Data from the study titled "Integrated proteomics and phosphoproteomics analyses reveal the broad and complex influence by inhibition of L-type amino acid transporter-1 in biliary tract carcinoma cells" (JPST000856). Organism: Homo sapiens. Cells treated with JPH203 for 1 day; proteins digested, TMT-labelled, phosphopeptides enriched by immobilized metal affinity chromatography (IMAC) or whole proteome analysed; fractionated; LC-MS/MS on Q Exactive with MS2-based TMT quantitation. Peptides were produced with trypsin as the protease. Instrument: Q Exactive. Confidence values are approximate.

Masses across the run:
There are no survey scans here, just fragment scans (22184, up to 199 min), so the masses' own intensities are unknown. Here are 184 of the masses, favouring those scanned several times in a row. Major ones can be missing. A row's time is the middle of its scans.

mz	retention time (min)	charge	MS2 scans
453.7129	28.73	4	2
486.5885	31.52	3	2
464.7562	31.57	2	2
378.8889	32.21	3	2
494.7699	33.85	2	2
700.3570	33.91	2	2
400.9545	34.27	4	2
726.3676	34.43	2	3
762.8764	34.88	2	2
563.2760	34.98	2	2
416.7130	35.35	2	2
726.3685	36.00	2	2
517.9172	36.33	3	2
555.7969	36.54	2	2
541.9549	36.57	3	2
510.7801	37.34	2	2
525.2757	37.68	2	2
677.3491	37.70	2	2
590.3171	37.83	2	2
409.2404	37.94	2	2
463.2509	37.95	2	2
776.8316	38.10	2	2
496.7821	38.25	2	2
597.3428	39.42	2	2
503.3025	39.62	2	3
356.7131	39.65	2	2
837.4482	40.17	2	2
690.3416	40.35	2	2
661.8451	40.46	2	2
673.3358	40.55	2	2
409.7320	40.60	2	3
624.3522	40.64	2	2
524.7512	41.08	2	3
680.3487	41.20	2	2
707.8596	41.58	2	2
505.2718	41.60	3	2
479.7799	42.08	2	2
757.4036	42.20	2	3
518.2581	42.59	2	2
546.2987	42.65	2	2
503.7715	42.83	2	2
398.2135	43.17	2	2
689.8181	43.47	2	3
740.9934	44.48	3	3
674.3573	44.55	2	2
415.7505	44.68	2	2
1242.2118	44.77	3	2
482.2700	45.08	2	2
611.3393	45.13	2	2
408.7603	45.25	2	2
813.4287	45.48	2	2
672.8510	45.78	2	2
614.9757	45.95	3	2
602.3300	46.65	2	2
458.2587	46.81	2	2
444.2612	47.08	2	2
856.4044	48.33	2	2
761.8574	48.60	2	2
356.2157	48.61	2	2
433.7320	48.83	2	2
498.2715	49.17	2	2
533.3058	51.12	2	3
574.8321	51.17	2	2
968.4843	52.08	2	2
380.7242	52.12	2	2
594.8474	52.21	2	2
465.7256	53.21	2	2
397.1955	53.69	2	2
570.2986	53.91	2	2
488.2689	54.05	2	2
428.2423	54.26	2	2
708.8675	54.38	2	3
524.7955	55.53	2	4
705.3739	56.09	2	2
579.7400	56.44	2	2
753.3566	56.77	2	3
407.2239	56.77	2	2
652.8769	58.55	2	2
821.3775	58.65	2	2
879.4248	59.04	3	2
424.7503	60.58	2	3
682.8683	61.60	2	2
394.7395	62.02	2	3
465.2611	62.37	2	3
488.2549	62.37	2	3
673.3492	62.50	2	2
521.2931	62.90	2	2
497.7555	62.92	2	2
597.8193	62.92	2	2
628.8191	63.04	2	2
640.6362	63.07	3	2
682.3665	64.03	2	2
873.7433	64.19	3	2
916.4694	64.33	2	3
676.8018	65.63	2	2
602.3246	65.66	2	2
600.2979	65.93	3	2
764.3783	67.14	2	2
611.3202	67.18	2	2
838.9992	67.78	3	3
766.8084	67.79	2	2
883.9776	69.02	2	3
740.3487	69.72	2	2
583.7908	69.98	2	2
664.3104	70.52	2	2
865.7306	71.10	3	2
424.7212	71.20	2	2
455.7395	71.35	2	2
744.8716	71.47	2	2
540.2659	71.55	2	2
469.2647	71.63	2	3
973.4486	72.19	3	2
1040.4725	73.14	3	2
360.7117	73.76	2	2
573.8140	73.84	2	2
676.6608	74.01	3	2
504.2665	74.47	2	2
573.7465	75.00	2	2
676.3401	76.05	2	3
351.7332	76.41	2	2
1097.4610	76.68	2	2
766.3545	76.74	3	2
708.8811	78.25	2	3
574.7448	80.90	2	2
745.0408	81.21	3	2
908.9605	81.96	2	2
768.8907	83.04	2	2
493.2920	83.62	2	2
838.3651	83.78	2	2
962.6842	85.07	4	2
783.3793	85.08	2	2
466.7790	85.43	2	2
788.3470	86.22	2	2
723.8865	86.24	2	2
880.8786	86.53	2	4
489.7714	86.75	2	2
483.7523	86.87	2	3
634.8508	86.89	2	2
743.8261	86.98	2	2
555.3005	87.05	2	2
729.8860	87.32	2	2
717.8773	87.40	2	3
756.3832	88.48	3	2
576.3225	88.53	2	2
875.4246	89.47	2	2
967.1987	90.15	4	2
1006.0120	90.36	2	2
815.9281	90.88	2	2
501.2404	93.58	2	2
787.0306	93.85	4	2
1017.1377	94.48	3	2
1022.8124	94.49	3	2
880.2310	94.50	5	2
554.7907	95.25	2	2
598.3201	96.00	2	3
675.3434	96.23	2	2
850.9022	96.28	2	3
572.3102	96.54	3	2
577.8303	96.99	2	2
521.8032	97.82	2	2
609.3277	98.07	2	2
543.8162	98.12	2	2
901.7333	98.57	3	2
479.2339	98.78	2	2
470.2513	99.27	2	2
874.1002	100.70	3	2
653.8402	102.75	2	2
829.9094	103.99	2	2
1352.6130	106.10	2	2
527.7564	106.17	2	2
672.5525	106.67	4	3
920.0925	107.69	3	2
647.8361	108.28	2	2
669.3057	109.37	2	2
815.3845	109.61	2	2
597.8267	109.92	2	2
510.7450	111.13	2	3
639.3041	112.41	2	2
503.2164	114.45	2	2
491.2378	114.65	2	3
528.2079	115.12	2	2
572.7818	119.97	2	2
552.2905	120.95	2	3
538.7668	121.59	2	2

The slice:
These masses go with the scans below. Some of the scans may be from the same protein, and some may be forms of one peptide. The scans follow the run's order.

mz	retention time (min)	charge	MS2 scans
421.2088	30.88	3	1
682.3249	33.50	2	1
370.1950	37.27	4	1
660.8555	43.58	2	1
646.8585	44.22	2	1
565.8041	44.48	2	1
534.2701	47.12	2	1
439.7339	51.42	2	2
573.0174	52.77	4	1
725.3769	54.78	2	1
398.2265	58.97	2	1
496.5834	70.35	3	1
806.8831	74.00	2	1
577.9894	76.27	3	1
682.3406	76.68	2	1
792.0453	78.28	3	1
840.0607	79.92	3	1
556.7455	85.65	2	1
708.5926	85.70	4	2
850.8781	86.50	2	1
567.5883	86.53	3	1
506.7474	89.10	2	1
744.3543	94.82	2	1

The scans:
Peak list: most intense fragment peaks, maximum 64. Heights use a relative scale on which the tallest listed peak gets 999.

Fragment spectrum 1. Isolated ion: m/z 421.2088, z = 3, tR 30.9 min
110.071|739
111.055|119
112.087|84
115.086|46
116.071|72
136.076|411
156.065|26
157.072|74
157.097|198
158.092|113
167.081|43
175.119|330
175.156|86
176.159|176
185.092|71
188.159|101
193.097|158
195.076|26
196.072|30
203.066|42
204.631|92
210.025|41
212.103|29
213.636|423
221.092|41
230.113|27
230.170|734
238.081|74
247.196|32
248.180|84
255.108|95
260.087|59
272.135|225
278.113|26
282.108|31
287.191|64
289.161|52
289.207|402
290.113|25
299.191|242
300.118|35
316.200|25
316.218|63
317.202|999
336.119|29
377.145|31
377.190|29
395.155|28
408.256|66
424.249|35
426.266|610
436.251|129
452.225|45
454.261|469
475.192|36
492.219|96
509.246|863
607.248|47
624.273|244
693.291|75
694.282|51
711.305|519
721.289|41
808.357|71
Matched peaks: 110.071 is Imm-H, 112.087 is Imm-R-NH3, 136.076 is Imm-Y, 157.097 is internal PS-CO, 158.092 is y(1)-NH3, 167.081 is internal PS-H2O, 175.119 is y(1), 185.092 is internal PS, 193.097 is internal GY-CO, 203.066 is internal SD, 221.092 is internal GY, 230.170 is whole tag, 260.087 is internal SDG, 272.135 is y(2)-NH3, 278.113 is internal YN, 282.108 is internal PSD-H2O, 289.161 is y(2), 289.207 is a(1), 300.118 is internal PSD, 317.202 is b(1), 336.119 is internal DGY, 377.190 is b(5)++, 426.266 is a(2), 436.251 is b(2)-H2O, 452.225 is y(3), 454.261 is b(2), 492.219 is y(4)-NH3, 509.246 is y(4), 607.248 is y(5)-NH3, 624.273 is y(5), 693.291 is y(6)-H2O, 694.282 is y(6)-NH3, 711.305 is y(6), 808.357 is y(7)
Candidate: [TMT6plex]-SHPSDGYNR [secure]
From: Periphilin-1 (PPHLN1, Q8NEY8)

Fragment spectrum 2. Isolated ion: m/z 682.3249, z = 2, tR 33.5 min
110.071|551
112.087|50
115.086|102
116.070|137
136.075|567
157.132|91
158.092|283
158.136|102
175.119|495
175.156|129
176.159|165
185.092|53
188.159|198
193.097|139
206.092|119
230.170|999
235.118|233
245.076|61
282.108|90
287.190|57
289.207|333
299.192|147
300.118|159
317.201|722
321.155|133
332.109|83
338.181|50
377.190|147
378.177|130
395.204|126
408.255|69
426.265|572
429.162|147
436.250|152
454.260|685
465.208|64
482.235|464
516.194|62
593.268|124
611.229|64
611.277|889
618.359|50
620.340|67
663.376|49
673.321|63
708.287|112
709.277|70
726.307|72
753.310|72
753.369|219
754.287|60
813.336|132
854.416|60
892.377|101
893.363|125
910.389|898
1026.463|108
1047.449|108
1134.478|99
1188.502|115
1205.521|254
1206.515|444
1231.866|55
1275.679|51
Matched peaks: 110.071 is Imm-H, 112.087 is Imm-R-NH3, 136.075 is Imm-Y, 158.092 is y(1)-NH3, 175.119 is y(1), 185.092 is internal PS, 230.170 is whole tag, 235.118 is internal HP, 245.076 is internal DE, 282.108 is internal PSD-H2O, 289.207 is a(1), 300.118 is internal PSD, 317.201 is b(1), 321.155 is y(2)-NH3, 332.109 is internal SDE, 338.181 is y(2), 377.190 is b(5)++, 378.177 is y(3)-NH3, 395.204 is y(3), 426.265 is a(2), 429.162 is internal PSDE, 436.250 is b(2)-H2O, 454.260 is b(2), 465.208 is y(4)-NH3, 482.235 is y(4), 516.194 is internal PSDES, 593.268 is y(5)-H2O, 611.277 is y(5), 620.340 is b(4)-H2O, 673.321 is prec-H2O++, 708.287 is y(6)-H2O, 709.277 is y(6)-NH3, 726.307 is y(6), 753.369 is b(5), 813.336 is y(7), 892.377 is y(8)-H2O, 893.363 is y(8)-NH3, 910.389 is y(8), 1026.463 is b(8), 1047.449 is y(9)
Candidate: [TMT6plex]-SHPSDESGYR [secure]
From: a variant or close relative of Periphilin-1 (PPHLN1, Q8NEY8)

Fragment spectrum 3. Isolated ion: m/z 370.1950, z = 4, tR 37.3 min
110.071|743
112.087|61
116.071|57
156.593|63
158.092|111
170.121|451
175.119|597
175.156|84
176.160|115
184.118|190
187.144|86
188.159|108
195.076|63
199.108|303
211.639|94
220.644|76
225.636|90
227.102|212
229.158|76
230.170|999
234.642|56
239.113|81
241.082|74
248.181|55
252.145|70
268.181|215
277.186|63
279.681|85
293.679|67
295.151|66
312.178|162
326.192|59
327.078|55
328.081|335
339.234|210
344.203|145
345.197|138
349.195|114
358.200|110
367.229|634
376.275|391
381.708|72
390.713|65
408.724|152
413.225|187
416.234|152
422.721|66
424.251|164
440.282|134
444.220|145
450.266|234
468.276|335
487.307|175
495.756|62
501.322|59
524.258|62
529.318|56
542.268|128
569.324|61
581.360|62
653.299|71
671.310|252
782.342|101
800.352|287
Matched peaks: 110.071 is Imm-H, 112.087 is Imm-R-NH3, 156.593 is y(2)++, 158.092 is y(1)-NH3, 175.119 is y(1), 184.118 is b(1)++, 199.108 is internal PE-CO, 225.636 is b(2)-H2O++, 227.102 is internal PE, 230.170 is whole tag, 234.642 is b(2)++, 239.113 is internal TH, 295.151 is y(2)-NH3, 312.178 is y(2), 339.234 is a(1), 367.229 is b(1), 413.225 is y(3), 440.282 is a(2), 450.266 is b(2)-H2O, 468.276 is b(2), 524.258 is y(4)-H2O, 542.268 is y(4), 581.360 is b(3), 653.299 is y(5)-H2O, 671.310 is y(5), 782.342 is y(6)-H2O, 800.352 is y(6)
Candidate: [TMT6plex]-HTIPEEETHR [secure]
From: Protein unc-13 homolog D (UNC13D, Q70J99)

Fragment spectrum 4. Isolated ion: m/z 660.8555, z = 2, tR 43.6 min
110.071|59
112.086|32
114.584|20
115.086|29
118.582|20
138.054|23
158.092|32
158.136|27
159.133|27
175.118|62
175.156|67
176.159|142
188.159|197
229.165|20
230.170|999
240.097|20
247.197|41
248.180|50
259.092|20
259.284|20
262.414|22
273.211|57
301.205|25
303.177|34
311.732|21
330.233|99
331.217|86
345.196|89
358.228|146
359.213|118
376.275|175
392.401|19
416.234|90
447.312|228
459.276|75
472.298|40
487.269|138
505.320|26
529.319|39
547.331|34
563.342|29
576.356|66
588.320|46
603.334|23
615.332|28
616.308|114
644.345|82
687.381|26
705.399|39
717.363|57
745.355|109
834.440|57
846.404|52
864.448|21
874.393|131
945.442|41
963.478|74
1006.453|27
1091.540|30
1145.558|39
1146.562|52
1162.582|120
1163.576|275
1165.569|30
Matched peaks: 230.170 is whole tag, 330.233 is a(1), 358.228 is b(1), 376.275 is y(1), 447.312 is y(2), 459.276 is a(2), 487.269 is b(2), 576.356 is y(3), 588.320 is a(3), 616.308 is b(3), 687.381 is y(4)-H2O, 705.399 is y(4), 717.363 is a(4), 745.355 is b(4), 834.440 is y(5), 846.404 is a(5), 874.393 is b(5), 945.442 is b(6), 963.478 is y(6)
Candidate: [TMT6plex]-QEEEEAK[TMT6plex] [secure]
From: E3 ubiquitin-protein ligase HUWE1 (HUWE1, Q7Z6Z7)

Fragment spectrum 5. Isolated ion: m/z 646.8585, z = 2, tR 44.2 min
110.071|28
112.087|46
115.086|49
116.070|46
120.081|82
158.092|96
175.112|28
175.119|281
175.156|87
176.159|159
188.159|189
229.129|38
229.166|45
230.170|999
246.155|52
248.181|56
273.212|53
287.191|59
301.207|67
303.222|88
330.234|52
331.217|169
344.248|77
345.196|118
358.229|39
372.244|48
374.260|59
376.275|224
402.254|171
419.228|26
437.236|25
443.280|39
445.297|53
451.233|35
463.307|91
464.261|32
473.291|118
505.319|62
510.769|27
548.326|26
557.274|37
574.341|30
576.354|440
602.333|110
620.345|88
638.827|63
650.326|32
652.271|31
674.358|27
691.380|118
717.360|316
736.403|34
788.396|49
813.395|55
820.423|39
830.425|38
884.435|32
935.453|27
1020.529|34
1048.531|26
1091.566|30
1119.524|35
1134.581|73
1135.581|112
Matched peaks: 230.170 is whole tag, 303.222 is a(1), 331.217 is b(1), 374.260 is a(2), 376.275 is y(1), 402.254 is b(2), 445.297 is a(3), 473.291 is b(3), 505.319 is y(2), 574.341 is a(4), 576.354 is y(3), 602.333 is b(4), 674.358 is y(4)-NH3, 691.380 is y(4), 717.360 is b(5), 788.396 is b(6), 820.423 is y(5)
Candidate: [TMT6plex]-TAAEN[Deamidated]AEK[TMT6plex] [secure]
From: Leucine-rich repeat flightless-interacting protein 2 (LRRFIP2, Q9Y608)

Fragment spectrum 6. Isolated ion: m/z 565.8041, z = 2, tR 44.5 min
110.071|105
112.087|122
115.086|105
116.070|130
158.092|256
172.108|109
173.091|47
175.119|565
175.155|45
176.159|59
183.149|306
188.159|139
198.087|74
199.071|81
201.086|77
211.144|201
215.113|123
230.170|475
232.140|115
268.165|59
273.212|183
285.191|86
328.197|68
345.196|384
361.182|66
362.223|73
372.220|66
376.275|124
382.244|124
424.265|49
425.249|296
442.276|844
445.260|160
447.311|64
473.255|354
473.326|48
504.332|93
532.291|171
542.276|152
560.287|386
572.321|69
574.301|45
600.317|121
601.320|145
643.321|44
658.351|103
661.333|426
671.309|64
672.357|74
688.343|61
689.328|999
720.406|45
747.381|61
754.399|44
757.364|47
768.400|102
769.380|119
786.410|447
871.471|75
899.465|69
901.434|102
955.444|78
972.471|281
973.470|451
Matched peaks: 112.087 is Imm-R-NH3, 158.092 is y(1)-NH3, 175.119 is y(1), 183.149 is internal PL-CO, 211.144 is internal PL, 215.113 is y(2)-NH3, 230.170 is whole tag, 232.140 is y(2), 268.165 is internal PLG, 328.197 is y(3)-NH3, 345.196 is b(1), 424.265 is y(4)-H2O, 425.249 is y(4)-NH3, 442.276 is y(4), 445.260 is a(2), 473.255 is b(2), 532.291 is a(3), 542.276 is b(3)-H2O, 560.287 is b(3), 658.351 is y(6), 661.333 is a(4), 689.328 is b(4), 768.400 is y(7)-H2O, 769.380 is y(7)-NH3, 786.410 is y(7), 871.471 is a(6), 899.465 is b(6)
Candidate: [TMT6plex]-DQSEPLGR [secure]
From: 2',5'-phosphodiesterase 12 (PDE12, Q6L8Q7)

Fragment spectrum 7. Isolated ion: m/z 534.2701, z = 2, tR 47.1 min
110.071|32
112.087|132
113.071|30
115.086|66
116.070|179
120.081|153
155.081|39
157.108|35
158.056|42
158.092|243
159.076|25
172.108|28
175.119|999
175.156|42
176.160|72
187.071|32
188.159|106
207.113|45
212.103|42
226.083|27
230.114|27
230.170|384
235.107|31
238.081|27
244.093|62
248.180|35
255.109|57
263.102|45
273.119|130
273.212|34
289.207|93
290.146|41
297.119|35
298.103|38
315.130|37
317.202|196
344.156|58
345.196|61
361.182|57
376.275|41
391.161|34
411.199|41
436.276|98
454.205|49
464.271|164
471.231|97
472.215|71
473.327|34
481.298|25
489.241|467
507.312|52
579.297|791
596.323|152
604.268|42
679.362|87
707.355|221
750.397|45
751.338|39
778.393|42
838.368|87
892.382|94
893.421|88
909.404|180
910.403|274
Matched peaks: 112.087 is Imm-R-NH3, 120.081 is Imm-F, 157.108 is y(1)-H2O, 158.092 is y(1)-NH3, 159.076 is internal AD-CO, 175.119 is y(1), 187.071 is internal AD, 230.170 is whole tag, 235.107 is internal FD-CO, 244.093 is internal DQ, 263.102 is internal FD, 273.119 is y(2)-NH3, 289.207 is a(1), 290.146 is y(2), 315.130 is internal DQA, 317.202 is b(1), 344.156 is y(3)-NH3, 361.182 is y(3), 391.161 is internal FDQ, 436.276 is a(2), 464.271 is b(2), 471.231 is y(4)-H2O, 472.215 is y(4)-NH3, 489.241 is y(4), 579.297 is b(3), 604.268 is y(5), 679.362 is a(4), 707.355 is b(4), 750.397 is a(5), 751.338 is y(6), 778.393 is b(5), 893.421 is b(6)
Candidate: [TMT6plex]-SFDQADR [secure]
From: E3 ubiquitin-protein ligase HUWE1 (HUWE1, Q7Z6Z7)

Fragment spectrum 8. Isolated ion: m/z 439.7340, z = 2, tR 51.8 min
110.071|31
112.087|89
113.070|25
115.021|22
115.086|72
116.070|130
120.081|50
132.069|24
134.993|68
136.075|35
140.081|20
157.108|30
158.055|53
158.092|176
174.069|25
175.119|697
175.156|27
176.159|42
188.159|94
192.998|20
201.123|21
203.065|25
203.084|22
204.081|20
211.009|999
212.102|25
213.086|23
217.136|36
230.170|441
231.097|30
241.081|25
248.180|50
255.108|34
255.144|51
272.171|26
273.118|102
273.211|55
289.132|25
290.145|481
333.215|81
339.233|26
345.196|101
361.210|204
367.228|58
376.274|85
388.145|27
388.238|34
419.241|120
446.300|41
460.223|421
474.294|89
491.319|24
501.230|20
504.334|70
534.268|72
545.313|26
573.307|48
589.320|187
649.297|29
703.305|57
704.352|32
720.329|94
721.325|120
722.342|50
Matched peaks: none
Candidate: unidentified

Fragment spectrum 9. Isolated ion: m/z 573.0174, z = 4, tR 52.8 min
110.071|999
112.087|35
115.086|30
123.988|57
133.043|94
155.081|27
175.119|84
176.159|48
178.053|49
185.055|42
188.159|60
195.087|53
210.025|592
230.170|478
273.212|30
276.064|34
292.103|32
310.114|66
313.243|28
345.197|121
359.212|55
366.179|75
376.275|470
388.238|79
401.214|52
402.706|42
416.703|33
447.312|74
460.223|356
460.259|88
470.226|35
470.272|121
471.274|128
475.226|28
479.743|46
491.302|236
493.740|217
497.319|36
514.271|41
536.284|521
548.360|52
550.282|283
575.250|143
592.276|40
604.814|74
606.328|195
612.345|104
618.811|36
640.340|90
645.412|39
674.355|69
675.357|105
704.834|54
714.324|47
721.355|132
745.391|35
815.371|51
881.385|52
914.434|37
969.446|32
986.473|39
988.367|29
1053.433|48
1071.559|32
Matched peaks: 110.071 is Imm-H, 112.087 is Imm-R-NH3, 133.043 is Imm-C(cam), 155.081 is internal PG, 195.087 is internal HG, 230.170 is whole tag, 276.064 is internal DC[Carbamidomethyl], 310.114 is internal HGD, 345.197 is b(1), 366.179 is b(4)++, 376.275 is y(1), 416.703 is b(5)++, 460.223 is b(2), 470.226 is b(11)+++, 491.302 is y(2), 493.740 is b(7)++, 550.282 is b(8)++, 575.250 is b(3), 606.328 is y(3), 618.811 is b(9)++, 704.834 is b(11)++, 714.324 is b(4)-NH3, 721.355 is y(4), 815.371 is b(5)-NH3, 881.385 is y(5), 969.446 is b(7)-NH3, 986.473 is b(7), 1053.433 is y(7)
Candidate: [TMT6plex]-DDDRTPGLHGDC[Carbamidomethyl]DDDK[TMT6plex] [secure]
From: Zinc finger protein-like 1 (ZFPL1, O95159)

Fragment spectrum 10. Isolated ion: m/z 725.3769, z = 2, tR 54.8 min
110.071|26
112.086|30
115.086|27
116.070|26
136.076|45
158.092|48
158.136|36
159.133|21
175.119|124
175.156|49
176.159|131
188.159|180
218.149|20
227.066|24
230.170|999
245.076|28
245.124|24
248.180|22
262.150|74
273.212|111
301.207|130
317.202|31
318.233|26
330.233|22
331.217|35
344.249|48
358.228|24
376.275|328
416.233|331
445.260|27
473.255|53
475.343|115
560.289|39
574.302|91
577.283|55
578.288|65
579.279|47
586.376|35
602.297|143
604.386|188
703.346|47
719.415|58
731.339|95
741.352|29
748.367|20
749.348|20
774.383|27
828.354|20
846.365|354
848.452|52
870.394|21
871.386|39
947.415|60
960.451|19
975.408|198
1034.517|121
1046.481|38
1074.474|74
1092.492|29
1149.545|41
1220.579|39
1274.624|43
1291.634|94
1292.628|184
Matched peaks: 227.066 is internal ED-H2O, 230.170 is whole tag, 245.076 is internal ED, 273.212 is a(1), 301.207 is b(1), 376.275 is y(1), 416.233 is b(2), 445.260 is a(3), 473.255 is b(3), 475.343 is y(2), 574.302 is a(4), 586.376 is y(3)-H2O, 602.297 is b(4), 604.386 is y(3), 703.346 is a(5), 719.415 is y(4), 731.339 is b(5), 828.354 is b(6)-H2O, 846.365 is b(6), 848.452 is y(5), 947.415 is a(7), 975.408 is b(7), 1034.517 is y(7), 1046.481 is a(8), 1074.474 is b(8), 1149.545 is y(8)
Candidate: [TMT6plex]-ADGEEDEVK[TMT6plex] [secure]
From: Spliceosome associated factor 3, U4/U6 recycling protein (SART3, Q15020)

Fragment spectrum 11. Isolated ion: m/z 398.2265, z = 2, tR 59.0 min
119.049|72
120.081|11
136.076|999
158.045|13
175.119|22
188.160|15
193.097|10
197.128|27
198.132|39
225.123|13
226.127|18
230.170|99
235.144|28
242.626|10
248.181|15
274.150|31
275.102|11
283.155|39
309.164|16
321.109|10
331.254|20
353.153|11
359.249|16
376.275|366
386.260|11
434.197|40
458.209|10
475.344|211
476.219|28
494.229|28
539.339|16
Matched peaks: none
Candidate: no peptide assigned

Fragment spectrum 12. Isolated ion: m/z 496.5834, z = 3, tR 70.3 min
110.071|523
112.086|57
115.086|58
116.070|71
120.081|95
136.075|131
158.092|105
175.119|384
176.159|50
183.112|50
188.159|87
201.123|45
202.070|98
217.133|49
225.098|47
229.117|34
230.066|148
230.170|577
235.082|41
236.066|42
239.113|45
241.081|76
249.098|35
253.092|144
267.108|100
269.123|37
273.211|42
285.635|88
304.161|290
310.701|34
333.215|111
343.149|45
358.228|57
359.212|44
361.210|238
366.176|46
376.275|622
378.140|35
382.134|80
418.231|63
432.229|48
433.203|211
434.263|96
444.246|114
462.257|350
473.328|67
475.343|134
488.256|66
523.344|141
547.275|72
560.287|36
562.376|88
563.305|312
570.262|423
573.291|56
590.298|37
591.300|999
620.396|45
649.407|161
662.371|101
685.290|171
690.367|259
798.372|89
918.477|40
Matched peaks: 110.071 is Imm-H, 112.086 is Imm-R-NH3, 158.092 is y(1)-NH3, 175.119 is y(1), 201.123 is internal EV-CO, 225.098 is internal DH-CO, 229.117 is internal EV, 230.170 is whole tag, 239.113 is internal HE-CO, 249.098 is internal HE-H2O, 253.092 is internal DH, 267.108 is internal HE, 285.635 is y(4)++, 304.161 is y(2), 333.215 is a(1), 343.149 is y(5)++, 361.210 is b(1), 366.176 is internal LDH, 382.134 is internal DHE, 433.203 is y(3), 434.263 is a(2), 444.246 is b(2)-H2O, 462.257 is b(2), 563.305 is a(3), 570.262 is y(4), 573.291 is b(3)-H2O, 591.300 is b(3), 662.371 is a(4), 685.290 is y(5), 690.367 is b(4), 798.372 is y(6), 918.477 is b(6)
Candidate: [TMT6plex]-MTEVLDHEER [secure]
From: Tuftelin-interacting protein 11 (TFIP11, Q9UBB9)

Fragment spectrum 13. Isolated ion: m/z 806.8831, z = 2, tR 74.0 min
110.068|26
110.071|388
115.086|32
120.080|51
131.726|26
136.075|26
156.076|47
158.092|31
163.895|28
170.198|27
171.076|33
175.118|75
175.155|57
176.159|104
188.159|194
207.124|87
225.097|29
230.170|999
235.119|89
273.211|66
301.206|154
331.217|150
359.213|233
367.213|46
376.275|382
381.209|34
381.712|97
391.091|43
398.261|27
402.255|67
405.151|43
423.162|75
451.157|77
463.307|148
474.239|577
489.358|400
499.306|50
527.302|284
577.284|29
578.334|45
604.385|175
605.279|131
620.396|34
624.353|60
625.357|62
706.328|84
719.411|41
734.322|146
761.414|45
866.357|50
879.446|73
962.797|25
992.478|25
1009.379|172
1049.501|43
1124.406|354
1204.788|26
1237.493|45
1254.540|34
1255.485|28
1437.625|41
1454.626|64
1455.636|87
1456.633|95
Matched peaks: 230.170 is whole tag, 331.217 is a(1), 359.213 is b(1), 376.275 is y(1), 391.091 is internal C[Carbamidomethyl]DD, 474.239 is b(2), 489.358 is y(2), 577.284 is a(3), 604.385 is y(3), 605.279 is b(3), 706.328 is a(4), 719.411 is y(4), 734.322 is b(4), 879.446 is y(5), 1009.379 is b(6), 1124.406 is b(7), 1237.493 is b(8)
Candidate: [TMT6plex]-EDMEC[Carbamidomethyl]DDLK[TMT6plex] [secure]
From: Bromodomain adjacent to zinc finger domain protein 1A (BAZ1A, Q9NRL2)

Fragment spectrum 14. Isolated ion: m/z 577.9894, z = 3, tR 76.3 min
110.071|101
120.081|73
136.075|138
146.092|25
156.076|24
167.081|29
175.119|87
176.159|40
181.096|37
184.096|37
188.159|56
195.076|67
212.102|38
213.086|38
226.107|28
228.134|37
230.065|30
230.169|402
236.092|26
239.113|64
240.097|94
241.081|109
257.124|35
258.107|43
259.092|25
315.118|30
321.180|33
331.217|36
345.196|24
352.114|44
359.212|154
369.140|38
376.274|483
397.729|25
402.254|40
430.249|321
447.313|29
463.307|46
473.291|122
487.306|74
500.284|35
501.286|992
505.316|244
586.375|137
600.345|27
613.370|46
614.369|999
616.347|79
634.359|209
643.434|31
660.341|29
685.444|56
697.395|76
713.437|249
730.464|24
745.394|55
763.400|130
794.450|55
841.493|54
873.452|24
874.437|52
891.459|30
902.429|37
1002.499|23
Matched peaks: 228.134 is internal VQ, 230.169 is whole tag, 240.097 is internal QE-H2O, 241.081 is internal EE-H2O, 257.124 is internal QQ, 258.107 is internal QE, 259.092 is internal EE, 331.217 is a(1), 359.212 is b(1), 376.274 is y(1), 402.254 is a(2), 430.249 is b(2), 473.291 is a(3), 487.306 is y(2)-H2O, 501.286 is b(3), 505.316 is y(2), 586.375 is a(4), 614.369 is b(4), 616.347 is y(3)-H2O, 634.359 is y(3), 685.444 is a(5), 713.437 is b(5), 745.394 is y(4)-H2O, 763.400 is y(4), 841.493 is b(6), 873.452 is y(5)-H2O, 874.437 is y(5)-NH3, 891.459 is y(5), 1002.499 is y(6)-NH3
Candidate: [TMT6plex]-EAALVQQEEEK[TMT6plex] [secure]
From: Spliceosome associated factor 3, U4/U6 recycling protein (SART3, Q15020)

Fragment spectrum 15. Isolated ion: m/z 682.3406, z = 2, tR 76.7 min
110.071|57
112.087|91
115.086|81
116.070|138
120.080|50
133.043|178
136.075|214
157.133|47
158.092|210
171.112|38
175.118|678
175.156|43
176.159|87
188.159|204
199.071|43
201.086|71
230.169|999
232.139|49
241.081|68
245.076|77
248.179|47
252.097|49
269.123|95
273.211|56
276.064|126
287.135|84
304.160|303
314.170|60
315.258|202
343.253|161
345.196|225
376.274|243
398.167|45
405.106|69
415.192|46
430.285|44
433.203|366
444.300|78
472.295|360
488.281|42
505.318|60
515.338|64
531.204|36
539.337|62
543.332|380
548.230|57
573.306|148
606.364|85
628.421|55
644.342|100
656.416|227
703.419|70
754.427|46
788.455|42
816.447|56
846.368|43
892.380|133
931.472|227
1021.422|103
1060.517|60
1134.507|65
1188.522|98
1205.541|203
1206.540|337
Matched peaks: 112.087 is Imm-R-NH3, 133.043 is Imm-C(cam), 158.092 is y(1)-NH3, 175.118 is y(1), 201.086 is internal EA, 230.169 is whole tag, 245.076 is internal DE, 276.064 is internal C[Carbamidomethyl]D, 287.135 is y(2)-NH3, 304.160 is y(2), 314.170 is internal EAL, 315.258 is a(1), 343.253 is b(1), 405.106 is internal C[Carbamidomethyl]DE, 415.192 is y(3)-H2O, 433.203 is y(3), 444.300 is a(2), 472.295 is b(2), 515.338 is a(3), 531.204 is y(4)-NH3, 543.332 is b(3), 548.230 is y(4), 628.421 is a(4), 656.416 is b(4), 788.455 is a(5), 816.447 is b(5), 892.380 is y(7), 931.472 is b(6), 1021.422 is y(8), 1060.517 is b(7)
Candidate: [TMT6plex]-IEALC[Carbamidomethyl]DEER [secure]
From: Splicing factor, suppressor of white-apricot homolog (SFSWAP, Q12872)

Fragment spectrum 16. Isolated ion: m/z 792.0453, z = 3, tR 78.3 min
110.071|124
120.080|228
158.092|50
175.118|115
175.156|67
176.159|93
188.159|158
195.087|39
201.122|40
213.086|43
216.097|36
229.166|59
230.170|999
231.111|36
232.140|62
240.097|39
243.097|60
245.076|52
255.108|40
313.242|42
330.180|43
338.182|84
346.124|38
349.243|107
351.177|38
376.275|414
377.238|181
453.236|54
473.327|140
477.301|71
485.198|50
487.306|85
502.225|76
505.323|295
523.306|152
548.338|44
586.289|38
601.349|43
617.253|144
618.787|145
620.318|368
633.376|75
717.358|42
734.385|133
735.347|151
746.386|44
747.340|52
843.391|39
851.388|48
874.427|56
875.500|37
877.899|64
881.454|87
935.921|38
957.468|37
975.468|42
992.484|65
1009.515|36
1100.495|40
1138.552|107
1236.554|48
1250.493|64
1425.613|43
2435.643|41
Matched peaks: 120.080 is Imm-F, 230.170 is whole tag, 245.076 is internal ED, 346.124 is internal TED, 349.243 is a(1), 376.275 is y(1), 377.238 is b(1), 477.301 is a(2), 487.306 is y(2)-H2O, 502.225 is internal DRTE, 505.323 is y(2), 618.787 is b(8)++, 620.318 is b(3), 717.358 is y(4)-NH3, 734.385 is y(4), 735.347 is b(4), 747.340 is b(10)++, 874.427 is b(5)-NH3, 877.899 is b(12)++, 881.454 is y(5), 975.468 is b(6)-NH3, 992.484 is b(6), 1009.515 is y(6), 1138.552 is y(7), 1236.554 is b(8)
Candidate: [TMT6plex]-FQN[Deamidated]DRTEDEQFNDEK[TMT6plex] [probable]
From: Calcium-binding protein 39 (CAB39, Q9Y376)

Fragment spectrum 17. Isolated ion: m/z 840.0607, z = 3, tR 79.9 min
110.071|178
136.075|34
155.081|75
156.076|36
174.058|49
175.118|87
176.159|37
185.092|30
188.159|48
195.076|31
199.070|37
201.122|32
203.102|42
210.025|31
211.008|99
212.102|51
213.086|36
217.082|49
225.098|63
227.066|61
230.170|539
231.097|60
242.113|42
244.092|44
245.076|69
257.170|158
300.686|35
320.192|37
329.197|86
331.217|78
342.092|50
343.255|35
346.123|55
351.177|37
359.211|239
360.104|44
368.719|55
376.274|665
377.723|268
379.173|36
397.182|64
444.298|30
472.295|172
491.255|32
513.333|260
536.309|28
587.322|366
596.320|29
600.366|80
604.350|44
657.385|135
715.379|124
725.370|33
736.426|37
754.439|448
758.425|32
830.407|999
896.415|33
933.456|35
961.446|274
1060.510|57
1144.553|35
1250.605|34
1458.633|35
Matched peaks: 110.071 is Imm-H, 155.081 is internal PG, 185.092 is internal DP-CO, 201.122 is internal VT, 203.102 is internal TE-CO, 213.086 is internal DP, 217.082 is internal ED-CO, 225.098 is internal SH, 227.066 is internal ED-H2O, 230.170 is whole tag, 231.097 is internal TE, 242.113 is internal PGS, 244.092 is internal DQ, 245.076 is internal ED, 257.170 is y(2)++, 300.686 is y(3)++, 320.192 is y(4)-H2O++, 329.197 is y(4)++, 331.217 is a(1), 342.092 is internal DED-H2O, 346.123 is internal TED, 359.211 is b(1), 360.104 is internal DED, 368.719 is y(5)-H2O++, 376.274 is y(1), 377.723 is y(5)++, 379.173 is internal PGSH, 444.298 is a(2), 472.295 is b(2), 513.333 is y(2), 587.322 is b(3), 600.366 is y(3), 657.385 is y(4), 715.379 is b(4), 736.426 is y(5)-H2O, 754.439 is y(5), 830.407 is b(5), 933.456 is a(6), 961.446 is b(6), 1060.510 is b(7)
Candidate: [TMT6plex]-ELDQDMVTEDEDDPGSHK[TMT6plex] [secure]
From: Bromodomain adjacent to zinc finger domain protein 1A (BAZ1A, Q9NRL2)

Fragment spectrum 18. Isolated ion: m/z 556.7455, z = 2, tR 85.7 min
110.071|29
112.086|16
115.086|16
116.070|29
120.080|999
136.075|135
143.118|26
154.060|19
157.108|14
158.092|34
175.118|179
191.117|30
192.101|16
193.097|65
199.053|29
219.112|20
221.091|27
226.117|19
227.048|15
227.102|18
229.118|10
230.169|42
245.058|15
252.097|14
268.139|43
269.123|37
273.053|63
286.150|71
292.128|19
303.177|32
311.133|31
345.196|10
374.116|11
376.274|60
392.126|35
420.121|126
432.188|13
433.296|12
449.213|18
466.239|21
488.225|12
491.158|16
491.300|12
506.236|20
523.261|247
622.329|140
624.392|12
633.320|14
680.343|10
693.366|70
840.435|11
Matched peaks: none
Candidate: unknown

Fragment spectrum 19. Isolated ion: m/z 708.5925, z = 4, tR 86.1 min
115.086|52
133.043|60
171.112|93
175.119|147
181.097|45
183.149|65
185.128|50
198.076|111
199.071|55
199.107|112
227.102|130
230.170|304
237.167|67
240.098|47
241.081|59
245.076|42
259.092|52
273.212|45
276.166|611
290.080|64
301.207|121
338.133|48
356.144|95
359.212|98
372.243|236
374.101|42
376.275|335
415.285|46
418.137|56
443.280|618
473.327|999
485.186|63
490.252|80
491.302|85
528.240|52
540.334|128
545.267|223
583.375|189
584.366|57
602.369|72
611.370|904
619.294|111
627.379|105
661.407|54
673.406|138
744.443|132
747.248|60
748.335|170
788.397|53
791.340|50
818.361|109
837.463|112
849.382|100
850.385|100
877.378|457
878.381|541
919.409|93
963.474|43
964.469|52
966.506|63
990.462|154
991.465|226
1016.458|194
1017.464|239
Matched peaks: 133.043 is Imm-C(cam), 185.128 is internal AL, 199.107 is internal PE-CO, 227.102 is internal PE, 230.170 is whole tag, 237.167 is y(2)++, 241.081 is internal EE-H2O, 245.076 is internal DE, 259.092 is internal EE, 273.212 is a(1), 290.080 is internal EC[Carbamidomethyl], 301.207 is b(1), 338.133 is internal PEE-H2O, 356.144 is internal PEE, 372.243 is b(2), 376.275 is y(1), 415.285 is a(3), 418.137 is internal C[Carbamidomethyl]EQ, 443.280 is b(3), 473.327 is y(2), 485.186 is internal PEEE, 540.334 is b(4), 583.375 is a(5), 602.369 is y(3), 611.370 is b(5), 673.406 is y(4), 744.443 is y(5), 747.248 is internal PEEEM[Oxidation]D, 837.463 is b(7), 966.506 is b(8)
Candidate: [TMT6plex]-AAAPAPEEEM[Oxidation]DEC[Carbamidomethyl]EQALAAEPK[TMT6plex] [secure]
From: Elongation factor 1-gamma (EEF1G, P26641)

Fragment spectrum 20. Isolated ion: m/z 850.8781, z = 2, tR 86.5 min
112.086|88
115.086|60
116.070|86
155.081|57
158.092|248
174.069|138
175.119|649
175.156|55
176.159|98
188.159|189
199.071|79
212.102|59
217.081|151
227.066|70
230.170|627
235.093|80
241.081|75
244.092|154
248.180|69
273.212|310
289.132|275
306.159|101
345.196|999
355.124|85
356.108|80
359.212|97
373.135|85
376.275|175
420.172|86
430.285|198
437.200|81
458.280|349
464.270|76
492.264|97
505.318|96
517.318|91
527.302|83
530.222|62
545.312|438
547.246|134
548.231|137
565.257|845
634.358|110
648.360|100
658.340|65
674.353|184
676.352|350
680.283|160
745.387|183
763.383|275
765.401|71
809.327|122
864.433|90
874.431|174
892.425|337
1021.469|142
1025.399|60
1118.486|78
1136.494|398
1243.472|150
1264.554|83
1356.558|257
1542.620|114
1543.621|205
Matched peaks: 112.086 is Imm-R-NH3, 158.092 is y(1)-NH3, 175.119 is y(1), 199.071 is internal SE-H2O, 217.081 is internal SE, 230.170 is whole tag, 244.092 is internal DQ, 289.132 is y(2)-NH3, 306.159 is y(2), 345.196 is b(1), 355.124 is internal EDQ-H2O, 373.135 is internal EDQ, 420.172 is y(3)-NH3, 430.285 is a(2), 437.200 is y(3), 458.280 is b(2), 517.318 is a(3), 527.302 is b(3)-H2O, 545.312 is b(3), 547.246 is y(4)-H2O, 548.231 is y(4)-NH3, 565.257 is y(4), 648.360 is a(4), 658.340 is b(4)-H2O, 676.352 is b(4), 680.283 is y(5), 763.383 is b(5), 809.327 is y(6), 864.433 is a(6), 892.425 is b(6), 1021.469 is b(7), 1025.399 is y(8), 1118.486 is b(8)-H2O, 1136.494 is b(8), 1243.472 is y(10), 1264.554 is b(9), 1356.558 is y(11)
Candidate: [TMT6plex]-DLSMSEEDQMMR [secure]
From: E3 ubiquitin-protein ligase HUWE1 (HUWE1, Q7Z6Z7)

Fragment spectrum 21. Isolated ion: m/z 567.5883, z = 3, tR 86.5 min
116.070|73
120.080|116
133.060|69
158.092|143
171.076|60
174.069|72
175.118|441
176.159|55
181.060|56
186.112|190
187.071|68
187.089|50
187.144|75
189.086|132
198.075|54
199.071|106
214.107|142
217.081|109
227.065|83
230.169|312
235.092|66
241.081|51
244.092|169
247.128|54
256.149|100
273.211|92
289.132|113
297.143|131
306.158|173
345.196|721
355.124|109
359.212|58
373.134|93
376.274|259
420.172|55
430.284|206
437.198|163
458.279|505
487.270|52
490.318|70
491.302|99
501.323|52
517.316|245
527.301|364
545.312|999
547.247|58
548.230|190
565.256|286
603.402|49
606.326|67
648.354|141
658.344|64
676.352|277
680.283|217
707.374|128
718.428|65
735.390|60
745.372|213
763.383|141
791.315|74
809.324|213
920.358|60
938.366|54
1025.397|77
Same neutral mass as scan 20, at another charge and at about the same time. Shared peaks include that scan's b(5), y(1), y(2), y(3), y(4), y(5), y(6) and y(8).
Matched peaks: 158.092 is y(1)-NH3, 175.118 is y(1), 189.086 is internal SE-CO, 199.071 is internal SE-H2O, 217.081 is internal SE, 230.169 is whole tag, 244.092 is internal DQ, 289.132 is y(2)-NH3, 306.158 is y(2), 345.196 is b(1), 355.124 is internal EDQ-H2O, 373.134 is internal EDQ, 420.172 is y(3)-NH3, 430.284 is a(2), 437.198 is y(3), 458.279 is b(2), 517.316 is a(3), 527.301 is b(3)-H2O, 545.312 is b(3), 547.247 is y(4)-H2O, 548.230 is y(4)-NH3, 565.256 is y(4), 648.354 is a(4), 658.344 is b(4)-H2O, 676.352 is b(4), 680.283 is y(5), 735.390 is a(5), 745.372 is b(5)-H2O, 763.383 is b(5), 791.315 is y(6)-H2O, 809.324 is y(6), 920.358 is y(7)-H2O, 938.366 is y(7), 1025.397 is y(8)
Candidate: [TMT6plex]-DLSMSEEDQMMR [secure]
From: E3 ubiquitin-protein ligase HUWE1 (HUWE1, Q7Z6Z7)

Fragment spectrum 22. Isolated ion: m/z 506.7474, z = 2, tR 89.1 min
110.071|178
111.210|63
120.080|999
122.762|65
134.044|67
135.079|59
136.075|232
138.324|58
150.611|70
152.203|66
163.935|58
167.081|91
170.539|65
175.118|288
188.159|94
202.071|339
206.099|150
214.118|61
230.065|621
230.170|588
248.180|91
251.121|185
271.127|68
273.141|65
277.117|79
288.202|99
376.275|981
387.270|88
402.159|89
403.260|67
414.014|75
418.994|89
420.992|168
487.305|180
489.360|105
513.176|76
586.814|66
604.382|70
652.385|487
Matched peaks: none
Candidate: no reliable match

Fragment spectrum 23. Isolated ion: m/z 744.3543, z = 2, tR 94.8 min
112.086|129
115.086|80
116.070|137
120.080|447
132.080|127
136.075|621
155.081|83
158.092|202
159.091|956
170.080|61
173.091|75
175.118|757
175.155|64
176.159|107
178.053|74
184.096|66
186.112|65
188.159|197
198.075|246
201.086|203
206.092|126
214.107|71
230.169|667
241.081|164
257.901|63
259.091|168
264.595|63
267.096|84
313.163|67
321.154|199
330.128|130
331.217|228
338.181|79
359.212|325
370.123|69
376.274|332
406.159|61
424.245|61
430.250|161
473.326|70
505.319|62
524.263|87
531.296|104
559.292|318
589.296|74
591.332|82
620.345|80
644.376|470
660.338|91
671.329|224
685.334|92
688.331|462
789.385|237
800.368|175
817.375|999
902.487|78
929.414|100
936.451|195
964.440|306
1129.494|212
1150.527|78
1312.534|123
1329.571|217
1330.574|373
Matched peaks: 112.086 is Imm-R-NH3, 120.080 is Imm-F, 136.075 is Imm-Y, 158.092 is y(1)-NH3, 159.091 is Imm-W, 173.091 is internal AE-CO, 175.118 is y(1), 201.086 is internal AE, 230.169 is whole tag, 241.081 is internal EE-H2O, 259.091 is internal EE, 321.154 is y(2)-NH3, 330.128 is internal AEE, 331.217 is a(1), 338.181 is y(2), 359.212 is b(1), 406.159 is internal EEF, 430.250 is b(2), 524.263 is y(3), 531.296 is a(3), 559.292 is b(3), 660.338 is a(4), 671.329 is y(4), 688.331 is b(4), 789.385 is a(5), 800.368 is y(5), 817.375 is b(5), 929.414 is y(6), 936.451 is a(6), 964.440 is b(6), 1129.494 is y(8), 1150.527 is b(7)
Candidate: [TMT6plex]-EAEEEFWYR [secure]
From: NADH dehydrogenase [ubiquinone] 1 beta subcomplex subunit 9 (NDUFB9, Q9Y6M9)

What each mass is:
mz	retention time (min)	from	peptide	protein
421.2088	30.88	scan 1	[TMT6plex]-SHPSDGYNR	PPHLN1
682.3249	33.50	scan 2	[TMT6plex]-SHPSDESGYR	a variant or close relative of PPHLN1
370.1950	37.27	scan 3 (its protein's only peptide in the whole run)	[TMT6plex]-HTIPEEETHR	UNC13D (rests on one peptide)
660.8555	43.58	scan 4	[TMT6plex]-QEEEEAK[TMT6plex]	HUWE1
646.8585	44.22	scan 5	[TMT6plex]-TAAEN[Deamidated]AEK[TMT6plex]	LRRFIP2
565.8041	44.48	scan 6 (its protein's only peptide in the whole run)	[TMT6plex]-DQSEPLGR	PDE12 (rests on one peptide)
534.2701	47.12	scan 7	[TMT6plex]-SFDQADR	HUWE1
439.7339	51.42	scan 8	unassigned	-
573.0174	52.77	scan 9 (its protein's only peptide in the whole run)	[TMT6plex]-DDDRTPGLHGDC[Carbamidomethyl]DDDK[TMT6plex]	ZFPL1 (rests on one peptide)
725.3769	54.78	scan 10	[TMT6plex]-ADGEEDEVK[TMT6plex]	SART3
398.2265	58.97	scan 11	unassigned	-
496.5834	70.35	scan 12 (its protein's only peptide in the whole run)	[TMT6plex]-MTEVLDHEER	TFIP11 (rests on one peptide)
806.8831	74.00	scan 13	[TMT6plex]-EDMEC[Carbamidomethyl]DDLK[TMT6plex]	BAZ1A
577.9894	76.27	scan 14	[TMT6plex]-EAALVQQEEEK[TMT6plex]	SART3
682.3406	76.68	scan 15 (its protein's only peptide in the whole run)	[TMT6plex]-IEALC[Carbamidomethyl]DEER	SFSWAP (rests on one peptide)
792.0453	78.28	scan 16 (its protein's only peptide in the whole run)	[TMT6plex]-FQN[Deamidated]DRTEDEQFNDEK[TMT6plex]	CAB39 (rests on one peptide)
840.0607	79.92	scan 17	[TMT6plex]-ELDQDMVTEDEDDPGSHK[TMT6plex]	BAZ1A
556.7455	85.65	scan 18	unassigned	-
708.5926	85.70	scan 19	[TMT6plex]-AAAPAPEEEM[Oxidation]DEC[Carbamidomethyl]EQALAAEPK[TMT6plex]	EEF1G
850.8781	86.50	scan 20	[TMT6plex]-DLSMSEEDQMMR	HUWE1
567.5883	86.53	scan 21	[TMT6plex]-DLSMSEEDQMMR	HUWE1
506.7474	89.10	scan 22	unassigned	-
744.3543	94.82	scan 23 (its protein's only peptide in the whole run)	[TMT6plex]-EAEEEFWYR	NDUFB9 (rests on one peptide)

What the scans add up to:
- Scans 1 and 2: 2 peptides of Periphilin-1 (PPHLN1, Q8NEY8) or of its close relatives.
- Scans 4, 7, 20 and 21: 3 peptides of E3 ubiquitin-protein ligase HUWE1 (HUWE1, Q7Z6Z7). These scans cover residues 1366-1377, 1414-1420 and 4287-4293 of its 4374 residues.
- Scans 10 and 14: 2 peptides of Spliceosome associated factor 3, U4/U6 recycling protein (SART3, Q15020). These scans cover residues 22-30 and 587-597 of its 963 residues.
- Scans 13 and 17: 2 peptides of Bromodomain adjacent to zinc finger domain protein 1A (BAZ1A, Q9NRL2). These scans cover residues 400-408 and 724-741 of its 1556 residues.